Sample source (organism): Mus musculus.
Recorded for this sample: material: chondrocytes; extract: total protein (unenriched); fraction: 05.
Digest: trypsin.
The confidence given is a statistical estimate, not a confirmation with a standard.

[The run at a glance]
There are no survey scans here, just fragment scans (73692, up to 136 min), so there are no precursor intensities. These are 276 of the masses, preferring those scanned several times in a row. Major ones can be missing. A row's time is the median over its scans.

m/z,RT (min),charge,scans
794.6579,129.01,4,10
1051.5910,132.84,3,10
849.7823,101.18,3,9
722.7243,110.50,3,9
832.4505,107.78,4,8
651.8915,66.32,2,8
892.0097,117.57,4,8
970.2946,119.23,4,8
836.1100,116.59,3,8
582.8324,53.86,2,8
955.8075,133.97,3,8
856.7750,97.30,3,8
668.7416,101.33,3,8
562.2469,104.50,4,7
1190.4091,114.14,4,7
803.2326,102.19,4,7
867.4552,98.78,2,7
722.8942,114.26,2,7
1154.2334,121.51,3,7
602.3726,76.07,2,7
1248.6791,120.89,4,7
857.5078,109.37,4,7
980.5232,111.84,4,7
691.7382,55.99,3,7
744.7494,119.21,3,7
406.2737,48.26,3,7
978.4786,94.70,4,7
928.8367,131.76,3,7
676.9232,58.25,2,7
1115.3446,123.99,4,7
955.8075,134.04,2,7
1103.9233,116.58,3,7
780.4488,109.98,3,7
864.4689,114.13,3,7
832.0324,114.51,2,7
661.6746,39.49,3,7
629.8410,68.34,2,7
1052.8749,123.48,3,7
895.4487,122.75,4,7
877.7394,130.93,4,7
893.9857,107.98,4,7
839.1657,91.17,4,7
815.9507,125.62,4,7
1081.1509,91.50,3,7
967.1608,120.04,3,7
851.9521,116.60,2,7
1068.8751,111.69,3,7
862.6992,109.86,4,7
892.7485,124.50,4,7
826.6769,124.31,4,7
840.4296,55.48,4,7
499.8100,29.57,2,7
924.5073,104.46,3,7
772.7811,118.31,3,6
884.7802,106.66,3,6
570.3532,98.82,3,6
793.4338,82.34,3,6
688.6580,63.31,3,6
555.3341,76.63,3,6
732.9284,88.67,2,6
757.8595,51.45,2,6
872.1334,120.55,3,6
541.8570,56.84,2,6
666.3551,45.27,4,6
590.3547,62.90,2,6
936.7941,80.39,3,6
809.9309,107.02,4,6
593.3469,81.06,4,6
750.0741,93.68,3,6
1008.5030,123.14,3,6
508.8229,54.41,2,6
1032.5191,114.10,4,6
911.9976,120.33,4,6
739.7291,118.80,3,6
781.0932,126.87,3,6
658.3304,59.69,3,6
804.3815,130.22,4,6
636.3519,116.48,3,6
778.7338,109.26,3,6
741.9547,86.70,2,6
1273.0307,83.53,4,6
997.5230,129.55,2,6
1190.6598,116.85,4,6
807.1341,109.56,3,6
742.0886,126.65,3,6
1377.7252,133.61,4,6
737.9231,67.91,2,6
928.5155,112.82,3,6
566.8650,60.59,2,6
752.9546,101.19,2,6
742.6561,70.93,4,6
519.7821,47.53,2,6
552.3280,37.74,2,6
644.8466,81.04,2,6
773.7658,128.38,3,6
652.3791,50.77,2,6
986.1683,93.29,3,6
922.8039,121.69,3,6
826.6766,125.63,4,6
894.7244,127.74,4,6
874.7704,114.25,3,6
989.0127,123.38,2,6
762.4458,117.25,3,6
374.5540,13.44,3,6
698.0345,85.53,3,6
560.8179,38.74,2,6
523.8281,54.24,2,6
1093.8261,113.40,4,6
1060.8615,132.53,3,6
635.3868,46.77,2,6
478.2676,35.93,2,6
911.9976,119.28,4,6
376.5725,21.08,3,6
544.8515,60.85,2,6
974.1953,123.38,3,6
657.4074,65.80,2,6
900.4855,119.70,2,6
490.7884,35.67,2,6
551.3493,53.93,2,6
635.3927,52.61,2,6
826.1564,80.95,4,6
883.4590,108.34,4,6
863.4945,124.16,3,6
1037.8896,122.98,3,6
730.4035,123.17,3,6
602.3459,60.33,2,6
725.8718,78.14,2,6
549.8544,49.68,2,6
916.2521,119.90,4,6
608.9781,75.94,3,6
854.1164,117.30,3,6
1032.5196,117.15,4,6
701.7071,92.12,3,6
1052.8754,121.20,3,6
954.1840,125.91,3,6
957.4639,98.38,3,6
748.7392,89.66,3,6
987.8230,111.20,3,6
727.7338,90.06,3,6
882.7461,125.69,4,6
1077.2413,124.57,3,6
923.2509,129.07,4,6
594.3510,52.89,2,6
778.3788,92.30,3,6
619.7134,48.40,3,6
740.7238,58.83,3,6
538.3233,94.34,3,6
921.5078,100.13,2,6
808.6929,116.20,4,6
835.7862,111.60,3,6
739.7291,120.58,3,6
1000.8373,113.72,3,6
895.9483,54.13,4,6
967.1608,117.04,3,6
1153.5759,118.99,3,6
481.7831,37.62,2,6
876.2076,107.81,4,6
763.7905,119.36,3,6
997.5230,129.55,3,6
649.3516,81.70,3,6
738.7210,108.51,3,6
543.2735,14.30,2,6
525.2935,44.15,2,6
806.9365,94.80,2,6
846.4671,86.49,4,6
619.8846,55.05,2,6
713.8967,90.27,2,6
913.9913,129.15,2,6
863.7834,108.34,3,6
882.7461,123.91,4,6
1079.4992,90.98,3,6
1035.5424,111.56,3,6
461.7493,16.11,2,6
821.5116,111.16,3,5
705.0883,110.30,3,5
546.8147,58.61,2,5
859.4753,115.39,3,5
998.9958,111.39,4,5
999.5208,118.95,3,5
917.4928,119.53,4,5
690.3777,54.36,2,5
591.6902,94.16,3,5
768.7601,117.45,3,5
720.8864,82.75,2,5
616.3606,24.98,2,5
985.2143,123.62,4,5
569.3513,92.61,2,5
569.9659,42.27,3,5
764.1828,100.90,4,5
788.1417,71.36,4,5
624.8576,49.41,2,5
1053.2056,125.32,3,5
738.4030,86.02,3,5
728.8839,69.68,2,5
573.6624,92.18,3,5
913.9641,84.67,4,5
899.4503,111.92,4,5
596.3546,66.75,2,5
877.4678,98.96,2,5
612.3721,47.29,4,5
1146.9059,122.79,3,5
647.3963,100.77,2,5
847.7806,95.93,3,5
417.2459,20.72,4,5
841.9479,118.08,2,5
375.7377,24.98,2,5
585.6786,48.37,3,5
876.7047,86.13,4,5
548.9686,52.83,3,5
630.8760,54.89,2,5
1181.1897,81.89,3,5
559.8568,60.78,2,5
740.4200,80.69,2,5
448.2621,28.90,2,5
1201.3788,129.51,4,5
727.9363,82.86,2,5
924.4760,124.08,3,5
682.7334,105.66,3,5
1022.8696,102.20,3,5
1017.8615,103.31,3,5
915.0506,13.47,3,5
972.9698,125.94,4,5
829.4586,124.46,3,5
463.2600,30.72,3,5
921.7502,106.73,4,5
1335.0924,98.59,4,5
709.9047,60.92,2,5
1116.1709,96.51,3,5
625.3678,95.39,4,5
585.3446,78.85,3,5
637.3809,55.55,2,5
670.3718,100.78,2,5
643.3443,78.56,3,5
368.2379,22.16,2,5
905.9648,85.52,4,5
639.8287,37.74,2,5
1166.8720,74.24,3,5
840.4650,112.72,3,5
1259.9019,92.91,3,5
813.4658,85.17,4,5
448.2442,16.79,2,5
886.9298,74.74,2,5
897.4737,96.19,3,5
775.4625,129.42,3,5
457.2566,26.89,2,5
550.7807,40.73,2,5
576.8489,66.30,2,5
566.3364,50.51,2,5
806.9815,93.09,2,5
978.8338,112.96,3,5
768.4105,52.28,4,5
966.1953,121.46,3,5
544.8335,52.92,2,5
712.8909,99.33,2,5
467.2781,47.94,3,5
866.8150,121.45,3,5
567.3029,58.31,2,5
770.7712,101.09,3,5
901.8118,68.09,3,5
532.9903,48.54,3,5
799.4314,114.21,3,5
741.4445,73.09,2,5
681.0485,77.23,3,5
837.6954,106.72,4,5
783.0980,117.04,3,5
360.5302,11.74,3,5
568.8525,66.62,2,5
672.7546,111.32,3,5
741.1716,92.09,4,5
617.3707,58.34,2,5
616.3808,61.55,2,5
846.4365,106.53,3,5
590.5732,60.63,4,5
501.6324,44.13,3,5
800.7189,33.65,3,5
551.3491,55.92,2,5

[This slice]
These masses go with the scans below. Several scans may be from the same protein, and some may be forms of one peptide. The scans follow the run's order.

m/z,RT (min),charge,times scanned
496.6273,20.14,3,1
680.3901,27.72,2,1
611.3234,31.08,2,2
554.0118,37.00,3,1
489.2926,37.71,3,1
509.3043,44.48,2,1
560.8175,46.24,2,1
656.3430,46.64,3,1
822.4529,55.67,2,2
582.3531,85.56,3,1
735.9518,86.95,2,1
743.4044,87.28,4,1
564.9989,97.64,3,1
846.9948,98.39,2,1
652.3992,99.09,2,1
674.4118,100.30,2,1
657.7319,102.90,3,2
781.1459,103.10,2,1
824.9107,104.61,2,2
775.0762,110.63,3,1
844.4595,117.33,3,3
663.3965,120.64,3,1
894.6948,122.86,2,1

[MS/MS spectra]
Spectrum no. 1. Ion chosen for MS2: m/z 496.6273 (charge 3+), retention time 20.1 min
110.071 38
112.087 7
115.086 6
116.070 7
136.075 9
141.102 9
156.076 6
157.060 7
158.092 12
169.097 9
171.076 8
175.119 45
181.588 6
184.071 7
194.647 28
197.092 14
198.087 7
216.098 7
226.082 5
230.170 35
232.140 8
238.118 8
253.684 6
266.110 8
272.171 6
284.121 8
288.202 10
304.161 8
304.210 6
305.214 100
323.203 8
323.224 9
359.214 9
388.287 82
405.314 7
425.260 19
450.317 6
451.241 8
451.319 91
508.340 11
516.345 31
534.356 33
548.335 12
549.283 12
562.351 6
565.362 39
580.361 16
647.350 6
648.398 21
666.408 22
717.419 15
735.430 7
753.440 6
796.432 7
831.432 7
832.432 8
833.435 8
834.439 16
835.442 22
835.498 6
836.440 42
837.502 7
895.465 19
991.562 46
Sequences that fit:
#1 K[TMTpro]TNSSTNK[TMTpro] (very likely, 85%)
#2 [TMTpro]-KTNSSTNK[TMTpro] (long shot, 10%)
Too few site-determining ions to place the modification firmly.
Protein: von Willebrand factor A domain-containing protein 5A (Vwa5a, Q99KC8)
Ions assigned for the leading candidate: 305.214 = tag ion, 359.214 = b4-H2O 2+, 405.314 = a1, 451.319 = y1, 516.345 = b2-H2O, 534.356 = b2, 548.335 = y2-NH3, 565.362 = y2, 648.398 = b3, 666.408 = y3, 717.419 = b4-H2O, 735.430 = b4, 753.440 = y4

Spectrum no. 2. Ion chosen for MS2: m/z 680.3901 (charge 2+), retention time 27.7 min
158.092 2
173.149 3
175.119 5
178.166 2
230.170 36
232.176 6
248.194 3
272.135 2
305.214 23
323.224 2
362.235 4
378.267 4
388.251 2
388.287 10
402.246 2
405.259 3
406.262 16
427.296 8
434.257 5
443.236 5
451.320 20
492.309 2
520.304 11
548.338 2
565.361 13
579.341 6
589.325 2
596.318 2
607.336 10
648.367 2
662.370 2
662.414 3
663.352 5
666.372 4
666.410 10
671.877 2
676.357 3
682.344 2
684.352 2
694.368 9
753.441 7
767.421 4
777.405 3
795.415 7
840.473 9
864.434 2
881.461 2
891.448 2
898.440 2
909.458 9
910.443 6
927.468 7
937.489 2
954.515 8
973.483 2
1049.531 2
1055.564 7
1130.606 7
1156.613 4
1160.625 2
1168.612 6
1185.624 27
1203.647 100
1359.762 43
Compared with scan 1, the neutral mass is about 128.09 Da lighter. The peaks in common include that scan's y1, y2, y3 and y4. Moved by the same mass: that scan's b2 to 406.262 (b1 here), b3 to 520.304 (b2 here), b4 to 607.336 (b3 here).
Sequences that fit:
#1 [TMTpro]-TNSSTNK[TMTpro] (near certain, 99%)
Protein: von Willebrand factor A domain-containing protein 5A (Vwa5a, Q99KC8)
Ions assigned: 305.214 = tag ion, 378.267 = a1, 406.262 = b1, 451.320 = y1, 492.309 = a2, 520.304 = b2, 548.338 = y2-NH3, 565.361 = y2, 579.341 = a3, 589.325 = b3-H2O, 607.336 = b3, 666.372 = a4, 666.410 = y3, 671.877 = prec-NH3 2+, 676.357 = b4-H2O, 694.368 = b4, 753.441 = y4, 767.421 = a5, 777.405 = b5-H2O, 795.415 = b5, 840.473 = y5, 881.461 = a6, 891.448 = b6-H2O, 909.458 = b6, 937.489 = y6-NH3, 954.515 = y6, 1359.762 = prec

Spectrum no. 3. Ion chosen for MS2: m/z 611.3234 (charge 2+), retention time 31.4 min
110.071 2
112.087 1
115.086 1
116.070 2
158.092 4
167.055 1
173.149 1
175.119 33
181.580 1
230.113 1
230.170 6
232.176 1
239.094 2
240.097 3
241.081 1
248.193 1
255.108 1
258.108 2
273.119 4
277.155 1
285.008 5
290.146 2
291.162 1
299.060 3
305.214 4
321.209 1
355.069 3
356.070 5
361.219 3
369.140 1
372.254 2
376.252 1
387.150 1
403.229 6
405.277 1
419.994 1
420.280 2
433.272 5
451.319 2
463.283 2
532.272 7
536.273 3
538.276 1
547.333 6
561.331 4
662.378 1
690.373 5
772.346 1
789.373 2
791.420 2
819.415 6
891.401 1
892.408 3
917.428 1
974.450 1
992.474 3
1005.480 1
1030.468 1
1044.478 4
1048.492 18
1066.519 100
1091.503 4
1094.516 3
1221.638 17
Sequences that fit:
#1 [TMTpro]-QQEELDR (near certain, 99%)
Protein: Secretory carrier-associated membrane protein 2 (Scamp2, Q9ERN0)
Ions assigned: 112.087 = immonium R-NH3, 158.092 = y1-NH3, 175.119 = y1, 273.119 = y2-NH3, 290.146 = y2, 305.214 = tag ion, 369.140 = int(QEE-H2O), 387.150 = int(QEE), 403.229 = y3, 405.277 = a1, 433.272 = b1, 532.272 = y4, 561.331 = b2, 662.378 = a3, 690.373 = b3, 772.346 = y6-NH3, 789.373 = y6, 791.420 = a4, 819.415 = b4, 1221.638 = prec

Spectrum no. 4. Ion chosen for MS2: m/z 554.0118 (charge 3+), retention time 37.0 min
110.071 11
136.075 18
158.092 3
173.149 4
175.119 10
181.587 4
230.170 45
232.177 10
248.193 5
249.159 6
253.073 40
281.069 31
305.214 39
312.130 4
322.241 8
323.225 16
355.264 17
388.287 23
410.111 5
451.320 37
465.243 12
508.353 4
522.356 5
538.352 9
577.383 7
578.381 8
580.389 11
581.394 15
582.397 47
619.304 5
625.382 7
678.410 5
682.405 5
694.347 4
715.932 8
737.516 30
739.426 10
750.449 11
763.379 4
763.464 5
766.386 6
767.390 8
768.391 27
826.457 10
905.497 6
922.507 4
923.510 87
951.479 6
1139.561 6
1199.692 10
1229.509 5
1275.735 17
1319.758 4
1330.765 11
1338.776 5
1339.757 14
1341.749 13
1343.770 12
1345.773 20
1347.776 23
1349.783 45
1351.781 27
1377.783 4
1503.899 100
Sequences that fit:
#1 [TMTpro]-K[TMTpro]PSGGSSK[TMTpro] (near certain, 99%)
Protein: General transcription factor IIF subunit 1 (Gtf2f1, Q3THK3)
Ions assigned: 305.214 = tag ion, 451.320 = y1, 538.352 = y2, 625.382 = y3, 682.405 = y4, 737.516 = b1, 739.426 = y5, 826.457 = y6, 905.497 = y7-H2O, 923.510 = y7

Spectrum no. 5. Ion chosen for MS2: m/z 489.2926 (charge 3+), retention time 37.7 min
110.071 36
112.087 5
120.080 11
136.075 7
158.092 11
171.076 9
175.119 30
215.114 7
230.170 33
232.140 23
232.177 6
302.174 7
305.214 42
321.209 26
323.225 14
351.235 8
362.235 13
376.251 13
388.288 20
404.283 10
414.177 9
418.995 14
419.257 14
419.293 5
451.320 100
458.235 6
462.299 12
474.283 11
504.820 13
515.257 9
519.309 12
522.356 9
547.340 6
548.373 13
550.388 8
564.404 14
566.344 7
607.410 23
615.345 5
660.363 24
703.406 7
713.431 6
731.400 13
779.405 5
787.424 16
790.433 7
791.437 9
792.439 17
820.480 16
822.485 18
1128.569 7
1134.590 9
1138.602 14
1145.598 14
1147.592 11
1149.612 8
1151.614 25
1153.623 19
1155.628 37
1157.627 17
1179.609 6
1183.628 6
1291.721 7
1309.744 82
Sequences that fit:
#1 [TMTpro]-VDK[TMTpro]GPEGR (very likely, 90%)
Protein: Smoothelin (Smtn, Q921U8)
Ions assigned: 112.087 = immonium R-NH3, 158.092 = y1-NH3, 175.119 = y1, 215.114 = y2-NH3, 232.140 = y2, 305.214 = tag ion, 404.283 = b1, 458.235 = y4, 474.283 = y6 2+, 504.820 = b4 2+, 515.257 = y5, 519.309 = b2

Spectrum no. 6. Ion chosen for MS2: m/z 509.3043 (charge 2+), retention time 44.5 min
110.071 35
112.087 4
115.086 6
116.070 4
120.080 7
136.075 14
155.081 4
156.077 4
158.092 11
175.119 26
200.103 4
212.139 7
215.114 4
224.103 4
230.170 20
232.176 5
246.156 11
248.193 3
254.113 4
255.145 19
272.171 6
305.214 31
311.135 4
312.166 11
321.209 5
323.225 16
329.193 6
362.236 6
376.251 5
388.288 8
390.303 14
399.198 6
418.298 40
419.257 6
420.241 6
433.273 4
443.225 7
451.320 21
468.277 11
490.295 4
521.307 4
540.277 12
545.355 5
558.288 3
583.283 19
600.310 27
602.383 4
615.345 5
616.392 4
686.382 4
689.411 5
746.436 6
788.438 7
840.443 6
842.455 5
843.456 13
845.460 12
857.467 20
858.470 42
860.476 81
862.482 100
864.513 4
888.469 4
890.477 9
Sequences that fit:
#1 [TMTpro]-LPSSGPR (near certain, 98%)
Protein: Smoothelin (Smtn, Q921U8)
Ions assigned: 112.087 = immonium R-NH3, 158.092 = y1-NH3, 175.119 = y1, 200.103 = y4-NH3 2+, 255.145 = y2-NH3, 272.171 = y2, 305.214 = tag ion, 312.166 = y3-NH3, 329.193 = y3, 390.303 = a1, 399.198 = y4-NH3, 418.298 = b1, 583.283 = y6-NH3, 600.310 = y6, 602.383 = b3, 689.411 = b4, 746.436 = b5

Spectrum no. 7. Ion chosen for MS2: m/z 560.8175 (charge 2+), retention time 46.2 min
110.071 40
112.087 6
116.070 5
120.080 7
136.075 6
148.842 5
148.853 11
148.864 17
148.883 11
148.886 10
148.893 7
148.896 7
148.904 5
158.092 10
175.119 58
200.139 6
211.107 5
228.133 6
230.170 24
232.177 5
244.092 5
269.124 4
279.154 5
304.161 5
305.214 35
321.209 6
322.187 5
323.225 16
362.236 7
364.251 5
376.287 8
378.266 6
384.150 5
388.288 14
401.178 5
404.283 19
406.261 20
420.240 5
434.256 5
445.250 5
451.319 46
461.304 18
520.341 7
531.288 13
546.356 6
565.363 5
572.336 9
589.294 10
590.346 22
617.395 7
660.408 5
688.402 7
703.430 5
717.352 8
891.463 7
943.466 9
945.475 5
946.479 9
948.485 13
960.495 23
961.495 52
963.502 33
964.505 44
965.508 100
Sequences that fit:
#1 [TMTpro]-VGELNER (near certain, 99%)
Protein: TBC1 domain family member 2B (Tbc1d2b, Q3U0J8)
Ions assigned: 112.087 = immonium R-NH3, 158.092 = y1-NH3, 175.119 = y1, 304.161 = y2, 305.214 = tag ion, 376.287 = a1, 401.178 = y3-NH3, 404.283 = b1, 461.304 = b2, 531.288 = y4, 572.336 = b3-H2O, 590.346 = b3, 703.430 = b4, 717.352 = y6

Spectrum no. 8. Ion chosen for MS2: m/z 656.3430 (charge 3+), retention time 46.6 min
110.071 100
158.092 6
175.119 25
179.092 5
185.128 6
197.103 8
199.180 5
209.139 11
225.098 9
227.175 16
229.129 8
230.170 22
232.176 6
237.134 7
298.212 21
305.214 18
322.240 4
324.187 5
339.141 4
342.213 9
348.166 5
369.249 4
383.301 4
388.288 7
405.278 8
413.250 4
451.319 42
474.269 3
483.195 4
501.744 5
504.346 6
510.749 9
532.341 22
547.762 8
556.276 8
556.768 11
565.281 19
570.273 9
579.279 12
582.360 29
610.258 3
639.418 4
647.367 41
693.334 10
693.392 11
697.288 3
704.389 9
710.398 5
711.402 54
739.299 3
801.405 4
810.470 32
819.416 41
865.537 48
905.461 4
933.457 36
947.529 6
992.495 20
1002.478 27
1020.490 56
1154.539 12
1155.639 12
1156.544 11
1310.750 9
Sequences that fit:
#1 [TMTpro]-QVDGDNSHVEMK[TMTpro] (near certain, 99%)
Protein: Transferrin receptor protein 1 (Tfrc, Q62351)
Ions assigned: 110.071 = immonium H, 197.103 = int(SH-CO), 209.139 = int(HV-CO), 225.098 = int(SH), 237.134 = int(HV), 305.214 = tag ion, 339.141 = int(NSH), 405.278 = a1, 451.319 = y1, 474.269 = y5 2+, 504.346 = a2, 532.341 = b2, 570.273 = b8-H2O 2+, 579.279 = b8 2+, 582.360 = y2, 647.367 = b3, 693.334 = b10 2+, 693.392 = y3-H2O, 704.389 = b4, 711.402 = y3, 801.405 = b5-H2O, 810.470 = y4, 819.416 = b5, 905.461 = a6, 933.457 = b6, 947.529 = y5, 992.495 = a7, 1002.478 = b7-H2O, 1020.490 = b7

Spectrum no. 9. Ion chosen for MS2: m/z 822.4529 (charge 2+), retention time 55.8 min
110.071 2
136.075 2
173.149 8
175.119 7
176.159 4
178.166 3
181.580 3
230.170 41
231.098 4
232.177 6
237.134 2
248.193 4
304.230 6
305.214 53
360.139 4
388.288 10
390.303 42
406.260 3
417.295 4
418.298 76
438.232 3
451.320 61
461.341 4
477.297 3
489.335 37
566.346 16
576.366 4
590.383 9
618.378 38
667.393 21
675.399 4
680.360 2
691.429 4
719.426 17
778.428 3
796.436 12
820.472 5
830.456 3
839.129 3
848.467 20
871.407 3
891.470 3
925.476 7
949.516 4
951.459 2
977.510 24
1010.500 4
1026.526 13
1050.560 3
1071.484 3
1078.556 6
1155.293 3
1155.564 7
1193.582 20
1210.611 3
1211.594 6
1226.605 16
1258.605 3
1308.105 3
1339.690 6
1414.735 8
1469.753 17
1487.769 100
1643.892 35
Sequences that fit:
#1 [TMTpro]-LAETEETDK[TMTpro] (near certain, 99%)
Protein: Transferrin receptor protein 1 (Tfrc, Q62351)
Ions assigned: 231.098 = int(ET), 305.214 = tag ion, 360.139 = int(ETE), 390.303 = a1, 418.298 = b1, 451.320 = y1, 461.341 = a2, 489.335 = b2, 566.346 = y2, 590.383 = a3, 618.378 = b3, 667.393 = y3, 691.429 = a4, 719.426 = b4, 778.428 = y4-H2O, 796.436 = y4, 820.472 = a5, 830.456 = b5-H2O, 848.467 = b5, 925.476 = y5, 949.516 = a6, 977.510 = b6, 1026.526 = y6, 1050.560 = a7, 1078.556 = b7, 1155.564 = y7, 1193.582 = b8, 1226.605 = y8, 1643.892 = prec

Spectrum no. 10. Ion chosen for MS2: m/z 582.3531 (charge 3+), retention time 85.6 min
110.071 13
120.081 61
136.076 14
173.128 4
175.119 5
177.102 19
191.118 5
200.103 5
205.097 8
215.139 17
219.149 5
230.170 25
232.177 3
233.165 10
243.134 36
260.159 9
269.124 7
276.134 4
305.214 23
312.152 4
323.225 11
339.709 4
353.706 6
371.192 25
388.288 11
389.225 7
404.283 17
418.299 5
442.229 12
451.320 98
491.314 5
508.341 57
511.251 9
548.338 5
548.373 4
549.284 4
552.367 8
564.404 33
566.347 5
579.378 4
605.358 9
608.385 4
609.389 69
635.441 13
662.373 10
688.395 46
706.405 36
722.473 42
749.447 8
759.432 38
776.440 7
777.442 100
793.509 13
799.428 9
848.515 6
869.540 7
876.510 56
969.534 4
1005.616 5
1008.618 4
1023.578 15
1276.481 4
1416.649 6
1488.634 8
Sequences that fit:
#1 [TMTpro]-VSGGTAVFITGK[TMTpro] (near certain, 99%)
Protein: von Willebrand factor A domain-containing protein 5A (Vwa5a, Q99KC8)
Ions assigned: 120.081 = immonium F, 215.139 = int(IT), 305.214 = tag ion, 404.283 = b1, 451.320 = y1, 491.314 = b2, 508.341 = y2, 548.338 = b3, 605.358 = b4, 609.389 = y3, 688.395 = b5-H2O, 706.405 = b5, 722.473 = y4, 749.447 = a6, 759.432 = b6-H2O, 777.442 = b6, 848.515 = a7, 869.540 = y5, 876.510 = b7, 1023.578 = b8

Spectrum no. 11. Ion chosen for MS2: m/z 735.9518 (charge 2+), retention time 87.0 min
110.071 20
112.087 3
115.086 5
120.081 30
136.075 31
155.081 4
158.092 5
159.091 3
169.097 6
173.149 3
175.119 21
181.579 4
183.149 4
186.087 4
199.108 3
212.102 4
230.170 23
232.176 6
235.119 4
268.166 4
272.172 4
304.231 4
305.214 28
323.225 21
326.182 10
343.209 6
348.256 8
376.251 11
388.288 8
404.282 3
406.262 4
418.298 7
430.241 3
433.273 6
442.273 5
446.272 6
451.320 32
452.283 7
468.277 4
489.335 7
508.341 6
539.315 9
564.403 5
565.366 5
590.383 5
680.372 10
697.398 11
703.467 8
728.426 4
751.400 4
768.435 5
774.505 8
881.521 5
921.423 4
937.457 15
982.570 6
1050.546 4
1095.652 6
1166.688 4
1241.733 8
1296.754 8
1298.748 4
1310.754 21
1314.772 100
Sequences that fit:
#1 [TMTpro]-ALTLAPGLSPAR (near certain, 99%)
Protein: Interferon regulatory factor 2-binding protein 1 (Irf2bp1, Q8R3Y8)
Ions assigned: 112.087 = immonium R-NH3, 158.092 = y1-NH3, 175.119 = y1, 268.166 = int(PGL), 305.214 = tag ion, 326.182 = y3-NH3, 343.209 = y3, 348.256 = a1, 376.251 = b1, 430.241 = y4, 489.335 = b2, 590.383 = b3, 680.372 = y7-NH3, 697.398 = y7, 703.467 = b4, 768.435 = y8, 774.505 = b5, 881.521 = y9, 982.570 = y10, 1095.652 = y11

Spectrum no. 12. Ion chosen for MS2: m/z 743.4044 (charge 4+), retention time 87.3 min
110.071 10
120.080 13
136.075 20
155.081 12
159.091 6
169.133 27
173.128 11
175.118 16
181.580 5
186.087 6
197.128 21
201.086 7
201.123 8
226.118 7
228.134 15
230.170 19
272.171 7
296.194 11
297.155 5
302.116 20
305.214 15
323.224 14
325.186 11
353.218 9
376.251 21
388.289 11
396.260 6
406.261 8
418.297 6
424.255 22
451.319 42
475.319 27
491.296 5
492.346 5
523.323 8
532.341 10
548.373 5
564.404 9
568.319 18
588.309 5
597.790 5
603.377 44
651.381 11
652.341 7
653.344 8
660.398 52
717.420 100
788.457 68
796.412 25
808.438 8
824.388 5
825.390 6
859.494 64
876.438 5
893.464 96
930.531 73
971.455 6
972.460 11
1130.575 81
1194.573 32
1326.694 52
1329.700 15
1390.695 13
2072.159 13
Sequences that fit:
#1 [TMTpro]-AVQGGAAAPVVGAVQPVPGM[Oxidation]PPMPQAPR (near certain, 98%)
Protein: U1 small nuclear ribonucleoprotein A (Snrpa, Q62189)
Ions assigned: 155.081 = int(PG), 169.133 = int(PV-CO), 175.118 = y1, 186.087 = int(QG), 197.128 = int(PV), 226.118 = int(QP), 228.134 = int(VQ), 272.171 = y2, 296.194 = int(PVV), 297.155 = int(PQA), 302.116 = int(PGM[Oxidation]), 305.214 = tag ion, 325.186 = int(VQP), 353.218 = int(PVVG), 376.251 = b1, 424.255 = int(VQPV), 475.319 = b2, 523.323 = int(PVVGAV), 568.319 = y5, 597.790 = y11 2+, 603.377 = b3, 660.398 = b4, 717.420 = b5, 788.457 = b6, 796.412 = y7, 859.494 = b7, 876.438 = y8-NH3, 893.464 = y8, 930.531 = b8, 1130.575 = y11-CH4SO, 1194.573 = y11, 1326.694 = y13-CH4SO, 1390.695 = y13

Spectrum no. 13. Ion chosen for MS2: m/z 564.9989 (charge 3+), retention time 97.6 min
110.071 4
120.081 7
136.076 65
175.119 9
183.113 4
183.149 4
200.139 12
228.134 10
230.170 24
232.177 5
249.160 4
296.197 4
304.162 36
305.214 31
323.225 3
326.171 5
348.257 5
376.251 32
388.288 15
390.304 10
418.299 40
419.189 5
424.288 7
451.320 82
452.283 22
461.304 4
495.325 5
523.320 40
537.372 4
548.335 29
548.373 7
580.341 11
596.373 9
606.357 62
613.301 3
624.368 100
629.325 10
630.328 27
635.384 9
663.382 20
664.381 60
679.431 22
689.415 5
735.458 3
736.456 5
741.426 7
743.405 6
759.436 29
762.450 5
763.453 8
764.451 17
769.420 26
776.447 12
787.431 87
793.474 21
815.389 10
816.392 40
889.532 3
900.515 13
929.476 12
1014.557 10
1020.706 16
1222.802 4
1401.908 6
Sequences that fit:
#1 [TMTpro]-AFTYINLDK[TMTpro] (near certain, 99%)
Protein: Transferrin receptor protein 1 (Tfrc, Q62351)
Ions assigned: 120.081 = immonium F, 136.076 = immonium Y, 200.139 = int(IN-CO), 228.134 = int(IN), 305.214 = tag ion, 348.257 = a1, 376.251 = b1, 451.320 = y1, 495.325 = a2, 523.320 = b2, 548.335 = y2-H2O, 596.373 = a3, 606.357 = b3-H2O, 624.368 = b3, 679.431 = y3, 759.436 = a4, 769.420 = b4-H2O, 776.447 = y4-NH3, 787.431 = b4, 793.474 = y4, 889.532 = y5-NH3, 900.515 = b5, 1014.557 = b6
Probable second peptide in the scan: [TMTpro]-IMNVIGEPIDER, 3+, precursor 563.98. Ions: 175.119 = y1, 304.162 = y2, 419.189 = y3, 629.325 = y5, 663.382 = b3, 762.450 = b4, 815.389 = y7

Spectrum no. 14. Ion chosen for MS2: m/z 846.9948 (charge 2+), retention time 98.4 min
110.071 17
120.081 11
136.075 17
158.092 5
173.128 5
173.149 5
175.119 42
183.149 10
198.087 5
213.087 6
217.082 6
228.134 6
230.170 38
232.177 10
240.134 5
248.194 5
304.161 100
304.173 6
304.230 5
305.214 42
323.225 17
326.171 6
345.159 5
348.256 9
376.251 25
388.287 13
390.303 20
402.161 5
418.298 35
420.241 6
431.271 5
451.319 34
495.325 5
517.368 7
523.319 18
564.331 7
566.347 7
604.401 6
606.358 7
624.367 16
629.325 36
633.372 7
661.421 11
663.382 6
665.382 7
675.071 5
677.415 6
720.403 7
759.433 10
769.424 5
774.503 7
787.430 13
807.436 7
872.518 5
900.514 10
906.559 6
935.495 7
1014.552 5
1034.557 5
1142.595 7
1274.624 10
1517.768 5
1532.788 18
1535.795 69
Same neutral mass as scan 13, in a different charge state. Shared peaks include scan 13's b1, b2, b3, b4, b5, b6 and y1.
Sequences that fit:
#1 [TMTpro]-AFTYINLDK[TMTpro] (near certain, 99%)
Protein: Transferrin receptor protein 1 (Tfrc, Q62351)
Ions assigned: 120.081 = immonium F, 136.075 = immonium Y, 305.214 = tag ion, 348.256 = a1, 376.251 = b1, 451.319 = y1, 495.325 = a2, 523.319 = b2, 566.347 = y2, 606.358 = b3-H2O, 624.367 = b3, 661.421 = y3-H2O, 759.433 = a4, 769.424 = b4-H2O, 787.430 = b4, 872.518 = a5, 900.514 = b5, 906.559 = y5, 1014.552 = b6

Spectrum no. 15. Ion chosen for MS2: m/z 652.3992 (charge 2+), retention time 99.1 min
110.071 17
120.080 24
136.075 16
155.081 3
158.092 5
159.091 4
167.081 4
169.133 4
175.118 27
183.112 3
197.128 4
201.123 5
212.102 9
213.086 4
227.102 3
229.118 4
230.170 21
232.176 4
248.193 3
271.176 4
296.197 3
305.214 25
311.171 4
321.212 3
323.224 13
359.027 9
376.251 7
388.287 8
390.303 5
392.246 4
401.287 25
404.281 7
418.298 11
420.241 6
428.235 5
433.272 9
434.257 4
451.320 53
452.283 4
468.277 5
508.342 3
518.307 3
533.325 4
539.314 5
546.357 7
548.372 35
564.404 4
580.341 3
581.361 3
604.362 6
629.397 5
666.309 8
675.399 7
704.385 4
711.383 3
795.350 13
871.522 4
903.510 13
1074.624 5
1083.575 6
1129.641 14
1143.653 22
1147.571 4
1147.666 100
Sequences that fit:
#1 [TMTpro]-QIELDLLR (very likely, 95%)
Protein: TBC1 domain family member 2B (Tbc1d2b, Q3U0J8)
Ions assigned: 158.092 = y1-NH3, 175.118 = y1, 271.176 = y2-NH3, 305.214 = tag ion, 401.287 = y3, 433.272 = b1, 546.357 = b2, 629.397 = y5, 675.399 = b3, 871.522 = y7, 903.510 = b5

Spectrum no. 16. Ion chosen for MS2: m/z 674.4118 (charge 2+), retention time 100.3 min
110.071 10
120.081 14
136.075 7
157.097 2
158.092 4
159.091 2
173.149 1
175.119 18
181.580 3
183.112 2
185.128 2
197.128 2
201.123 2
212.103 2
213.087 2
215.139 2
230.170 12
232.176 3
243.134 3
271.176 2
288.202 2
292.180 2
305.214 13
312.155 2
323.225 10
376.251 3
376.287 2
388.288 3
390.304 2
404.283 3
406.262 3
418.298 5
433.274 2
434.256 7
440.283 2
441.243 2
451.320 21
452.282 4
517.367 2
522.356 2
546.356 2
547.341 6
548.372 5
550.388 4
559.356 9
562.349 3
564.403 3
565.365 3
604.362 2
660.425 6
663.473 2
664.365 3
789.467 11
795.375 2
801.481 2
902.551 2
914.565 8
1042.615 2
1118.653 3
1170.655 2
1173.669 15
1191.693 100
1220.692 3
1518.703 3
Sequences that fit:
#1 [TMTpro]-EILELSALR (near certain, 99%)
Protein: TBC1 domain family member 2B (Tbc1d2b, Q3U0J8)
Ions assigned: 158.092 = y1-NH3, 175.119 = y1, 271.176 = y2-NH3, 288.202 = y2, 305.214 = tag ion, 406.262 = a1, 434.256 = b1, 547.341 = b2, 559.356 = y5, 660.425 = b3, 789.467 = b4, 801.481 = y7, 902.551 = b5, 914.565 = y8, 1042.615 = b7-H2O

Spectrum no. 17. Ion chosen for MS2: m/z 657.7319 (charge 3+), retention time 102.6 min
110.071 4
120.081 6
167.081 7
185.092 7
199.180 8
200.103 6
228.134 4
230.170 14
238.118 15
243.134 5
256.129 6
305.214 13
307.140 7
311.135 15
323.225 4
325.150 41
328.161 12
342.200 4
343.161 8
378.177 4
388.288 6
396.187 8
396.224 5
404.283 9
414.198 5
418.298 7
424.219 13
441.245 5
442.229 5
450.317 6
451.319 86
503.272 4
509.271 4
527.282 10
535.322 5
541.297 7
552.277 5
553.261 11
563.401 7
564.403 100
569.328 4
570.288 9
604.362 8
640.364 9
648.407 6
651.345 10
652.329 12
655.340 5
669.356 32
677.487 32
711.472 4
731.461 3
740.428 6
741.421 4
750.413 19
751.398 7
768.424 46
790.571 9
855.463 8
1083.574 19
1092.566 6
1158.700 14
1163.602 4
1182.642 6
Sequences that fit:
#1 QAQIEVVPSASALIIK[TMTpro] (near certain, 99%)
Protein: Large ribosomal subunit protein uL11 (Rpl12, P35979)
Ions assigned: 167.081 = int(PS-H2O), 185.092 = int(PS), 200.103 = b2, 238.118 = int(PSA-H2O), 243.134 = int(IE), 256.129 = int(PSA), 305.214 = tag ion, 311.135 = b3-NH3, 328.161 = b3, 342.200 = int(IEV), 343.161 = int(PSAS), 414.198 = int(PSASA), 424.219 = b4-NH3, 441.245 = b4, 442.229 = int(AQIE), 451.319 = y1, 527.282 = int(PSASAL), 552.277 = b5-H2O, 553.261 = b5-NH3, 564.403 = y2, 570.288 = b5, 651.345 = b6-H2O, 652.329 = b6-NH3, 669.356 = b6, 677.487 = y3, 740.428 = a7, 750.413 = b7-H2O, 751.398 = b7-NH3, 768.424 = b7, 790.571 = y4, 1092.566 = b11-H2O, 1163.602 = b12-H2O

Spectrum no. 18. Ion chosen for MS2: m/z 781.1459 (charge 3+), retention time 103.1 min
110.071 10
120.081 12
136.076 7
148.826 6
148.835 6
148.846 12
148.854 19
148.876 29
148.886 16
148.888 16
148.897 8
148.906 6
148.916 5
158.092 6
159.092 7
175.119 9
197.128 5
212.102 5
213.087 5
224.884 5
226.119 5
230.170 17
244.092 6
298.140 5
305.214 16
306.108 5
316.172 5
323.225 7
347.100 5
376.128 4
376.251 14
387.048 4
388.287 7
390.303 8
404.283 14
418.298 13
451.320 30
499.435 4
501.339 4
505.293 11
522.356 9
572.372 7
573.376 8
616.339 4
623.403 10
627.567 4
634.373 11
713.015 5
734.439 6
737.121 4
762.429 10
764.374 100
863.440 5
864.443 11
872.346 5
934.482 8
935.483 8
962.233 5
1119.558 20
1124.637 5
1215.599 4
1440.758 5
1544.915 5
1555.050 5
Sequences that fit: no peptide assigned

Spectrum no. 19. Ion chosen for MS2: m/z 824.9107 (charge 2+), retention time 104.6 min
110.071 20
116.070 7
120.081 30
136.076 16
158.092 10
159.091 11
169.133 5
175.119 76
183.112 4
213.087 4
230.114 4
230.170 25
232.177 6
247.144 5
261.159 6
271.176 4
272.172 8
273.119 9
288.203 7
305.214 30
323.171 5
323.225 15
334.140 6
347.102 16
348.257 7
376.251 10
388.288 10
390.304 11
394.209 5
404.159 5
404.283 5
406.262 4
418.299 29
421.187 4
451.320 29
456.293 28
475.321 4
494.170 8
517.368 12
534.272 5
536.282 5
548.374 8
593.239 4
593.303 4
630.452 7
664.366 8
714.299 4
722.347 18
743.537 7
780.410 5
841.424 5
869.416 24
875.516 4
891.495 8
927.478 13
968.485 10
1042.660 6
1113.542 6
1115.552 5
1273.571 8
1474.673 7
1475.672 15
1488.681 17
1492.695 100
Sequences that fit:
#1 [TMTpro]-AC[Carbamidomethyl]GEFVFLMDR (near certain, 99%)
Protein: von Willebrand factor A domain-containing protein 5A (Vwa5a, Q99KC8)
Ions assigned: 120.081 = immonium F, 158.092 = y1-NH3, 175.119 = y1, 273.119 = y2-NH3, 305.214 = tag ion, 334.140 = int(GEF), 347.102 = int(C[Carbamidomethyl]GE), 348.257 = a1, 376.251 = b1, 404.159 = y3-NH3, 421.187 = y3, 494.170 = int(C[Carbamidomethyl]GEF), 534.272 = y4, 536.282 = b2, 593.303 = b3, 722.347 = b4, 780.410 = y6, 841.424 = a5, 869.416 = b5, 927.478 = y7, 968.485 = b6, 1113.542 = y9, 1115.552 = b7, 1273.571 = y10

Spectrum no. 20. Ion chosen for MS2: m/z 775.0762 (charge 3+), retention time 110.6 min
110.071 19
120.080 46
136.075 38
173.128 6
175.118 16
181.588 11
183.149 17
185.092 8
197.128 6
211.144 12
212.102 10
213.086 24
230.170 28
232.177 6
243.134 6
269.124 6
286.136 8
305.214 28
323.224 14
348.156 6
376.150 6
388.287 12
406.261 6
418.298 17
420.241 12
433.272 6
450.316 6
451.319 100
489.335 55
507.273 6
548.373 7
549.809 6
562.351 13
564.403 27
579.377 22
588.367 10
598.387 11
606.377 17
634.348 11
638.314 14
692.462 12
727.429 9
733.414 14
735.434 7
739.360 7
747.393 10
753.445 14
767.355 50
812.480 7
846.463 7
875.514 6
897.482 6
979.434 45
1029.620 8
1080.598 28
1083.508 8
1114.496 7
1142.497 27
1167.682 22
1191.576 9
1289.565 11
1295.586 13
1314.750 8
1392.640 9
Sequences that fit:
#1 [TMTpro]-DSMEPDYFQTLLQK[TMTpro] (near certain, 99%)
Protein: TBC1 domain family member 2B (Tbc1d2b, Q3U0J8)
Ions assigned: 120.080 = immonium F, 136.075 = immonium Y, 305.214 = tag ion, 376.150 = int(PDY), 420.241 = b1, 451.319 = y1, 507.273 = b2, 562.351 = y2-NH3, 579.377 = y2, 638.314 = b3, 692.462 = y3, 739.360 = a4, 767.355 = b4, 979.434 = b6, 1114.496 = a7, 1142.497 = b7, 1289.565 = b8

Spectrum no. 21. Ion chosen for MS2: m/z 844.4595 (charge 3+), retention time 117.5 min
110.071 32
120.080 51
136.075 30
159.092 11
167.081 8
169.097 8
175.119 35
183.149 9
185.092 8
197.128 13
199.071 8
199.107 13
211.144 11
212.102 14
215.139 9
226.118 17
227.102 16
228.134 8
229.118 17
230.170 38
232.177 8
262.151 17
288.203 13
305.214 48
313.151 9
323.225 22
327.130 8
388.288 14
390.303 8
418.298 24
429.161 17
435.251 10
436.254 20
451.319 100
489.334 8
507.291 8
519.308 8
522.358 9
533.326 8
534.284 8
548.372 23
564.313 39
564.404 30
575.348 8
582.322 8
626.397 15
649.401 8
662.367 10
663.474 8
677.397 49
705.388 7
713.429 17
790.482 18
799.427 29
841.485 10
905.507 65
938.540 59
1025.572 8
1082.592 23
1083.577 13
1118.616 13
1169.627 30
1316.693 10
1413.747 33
Sequences that fit:
#1 [TMTpro]-MAGILDVNPFSGSPQSPQLIR (near certain, 99%)
Protein: Nucleoporin NDC1 (Ndc1, Q8VCB1)
Ions assigned: 120.080 = immonium F, 167.081 = int(SP-H2O), 175.119 = y1, 185.092 = int(SP), 212.102 = int(NP), 226.118 = int(PQ), 229.118 = int(LD), 288.203 = y2, 305.214 = tag ion, 313.151 = int(SPQ), 436.254 = b1, 507.291 = b2, 564.313 = b3, 626.397 = y5, 649.401 = a4, 677.397 = b4, 713.429 = y6, 790.482 = b5, 841.485 = y7, 905.507 = b6, 938.540 = y8, 1025.572 = y9, 1082.592 = y10, 1118.616 = b8, 1169.627 = y11, 1316.693 = y12, 1413.747 = y13

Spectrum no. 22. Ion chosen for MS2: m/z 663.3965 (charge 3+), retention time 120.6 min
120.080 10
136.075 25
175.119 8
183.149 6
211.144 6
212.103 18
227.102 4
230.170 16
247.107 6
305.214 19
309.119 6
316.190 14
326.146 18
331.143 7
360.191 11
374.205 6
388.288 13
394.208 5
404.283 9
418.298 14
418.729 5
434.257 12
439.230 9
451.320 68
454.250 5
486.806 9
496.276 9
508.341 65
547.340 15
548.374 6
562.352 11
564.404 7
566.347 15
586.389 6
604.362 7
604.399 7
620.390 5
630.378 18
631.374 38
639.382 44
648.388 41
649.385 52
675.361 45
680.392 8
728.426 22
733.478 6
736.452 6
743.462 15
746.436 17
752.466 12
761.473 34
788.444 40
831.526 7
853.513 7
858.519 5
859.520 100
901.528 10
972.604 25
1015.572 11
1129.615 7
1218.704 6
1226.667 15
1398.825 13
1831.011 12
Sequences that fit:
#1 [TMTpro]-VSASPLLYTLMGK[TMTpro] (near certain, 99%)
Protein: Transferrin receptor protein 1 (Tfrc, Q62351)
Ions assigned: 136.075 = immonium Y, 183.149 = int(PL-CO), 211.144 = int(PL), 305.214 = tag ion, 404.283 = b1, 451.320 = y1, 508.341 = y2, 562.352 = b3, 631.374 = b4-H2O, 639.382 = y3, 649.385 = b4, 728.426 = b5-H2O, 746.436 = b5, 752.466 = y4, 831.526 = a6, 853.513 = y5, 859.520 = b6, 972.604 = b7, 1218.704 = b9-H2O

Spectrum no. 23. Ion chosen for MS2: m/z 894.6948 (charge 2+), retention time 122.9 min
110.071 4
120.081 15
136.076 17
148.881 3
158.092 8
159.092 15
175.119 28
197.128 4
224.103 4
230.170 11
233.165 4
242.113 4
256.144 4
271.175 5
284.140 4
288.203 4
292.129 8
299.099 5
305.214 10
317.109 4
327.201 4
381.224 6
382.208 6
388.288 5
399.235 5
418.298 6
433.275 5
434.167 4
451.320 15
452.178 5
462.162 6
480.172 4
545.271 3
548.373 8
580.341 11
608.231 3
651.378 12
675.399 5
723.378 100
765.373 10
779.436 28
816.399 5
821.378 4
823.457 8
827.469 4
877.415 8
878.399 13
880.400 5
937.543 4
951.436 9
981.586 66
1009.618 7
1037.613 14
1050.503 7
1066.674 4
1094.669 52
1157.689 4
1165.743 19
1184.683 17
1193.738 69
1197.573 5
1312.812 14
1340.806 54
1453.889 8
Sequences that fit: not identified

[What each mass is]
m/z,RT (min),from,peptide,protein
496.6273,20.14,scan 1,K[TMTpro]TNSSTNK[TMTpro] (site uncertain),Vwa5a
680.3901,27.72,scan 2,[TMTpro]-TNSSTNK[TMTpro],Vwa5a
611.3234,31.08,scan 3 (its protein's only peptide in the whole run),[TMTpro]-QQEELDR,Scamp2 (rests on one peptide)
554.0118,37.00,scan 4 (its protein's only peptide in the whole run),[TMTpro]-K[TMTpro]PSGGSSK[TMTpro],Gtf2f1 (rests on one peptide)
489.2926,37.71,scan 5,[TMTpro]-VDK[TMTpro]GPEGR,Smtn
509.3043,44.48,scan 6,[TMTpro]-LPSSGPR,Smtn
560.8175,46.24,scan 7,[TMTpro]-VGELNER,Tbc1d2b
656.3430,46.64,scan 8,[TMTpro]-QVDGDNSHVEMK[TMTpro],Tfrc
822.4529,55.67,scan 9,[TMTpro]-LAETEETDK[TMTpro],Tfrc
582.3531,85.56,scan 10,[TMTpro]-VSGGTAVFITGK[TMTpro],Vwa5a
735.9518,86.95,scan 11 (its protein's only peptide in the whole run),[TMTpro]-ALTLAPGLSPAR,Irf2bp1 (rests on one peptide)
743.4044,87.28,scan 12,[TMTpro]-AVQGGAAAPVVGAVQPVPGM[Oxidation]PPMPQAPR,Snrpa
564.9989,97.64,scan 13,[TMTpro]-AFTYINLDK[TMTpro],Tfrc
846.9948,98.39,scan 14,[TMTpro]-AFTYINLDK[TMTpro],Tfrc
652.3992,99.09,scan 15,[TMTpro]-QIELDLLR,Tbc1d2b
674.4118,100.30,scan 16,[TMTpro]-EILELSALR,Tbc1d2b
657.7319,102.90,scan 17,QAQIEVVPSASALIIK[TMTpro],Rpl12
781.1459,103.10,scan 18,no label,-
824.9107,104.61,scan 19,[TMTpro]-AC[Carbamidomethyl]GEFVFLMDR,Vwa5a
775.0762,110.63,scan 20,[TMTpro]-DSMEPDYFQTLLQK[TMTpro],Tbc1d2b
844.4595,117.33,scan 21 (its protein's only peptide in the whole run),[TMTpro]-MAGILDVNPFSGSPQSPQLIR,Ndc1 (rests on one peptide)
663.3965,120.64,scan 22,[TMTpro]-VSASPLLYTLMGK[TMTpro],Tfrc
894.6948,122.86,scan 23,no label,-

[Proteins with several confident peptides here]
- Scans 1, 2, 10 and 19: 4 peptides of von Willebrand factor A domain-containing protein 5A (Vwa5a, Q99KC8). These scans cover residues 278-288, 436-447 and 666-673 of its 793 residues.
- Scans 5 and 6: 2 peptides of Smoothelin (Smtn, Q921U8). These scans cover residues 136-142 and 566-573 of its 923 residues.
- Scans 7, 15, 16 and 20: 4 peptides of TBC1 domain family member 2B (Tbc1d2b, Q3U0J8). These scans cover residues 435-441, 508-516, 687-700 and 711-718 of its 965 residues.
- Scans 8, 9, 13, 14 and 22: 4 peptides of Transferrin receptor protein 1 (Tfrc, Q62351). These scans cover residues 28-39, 101-109, 481-489 and 499-511 of its 763 residues.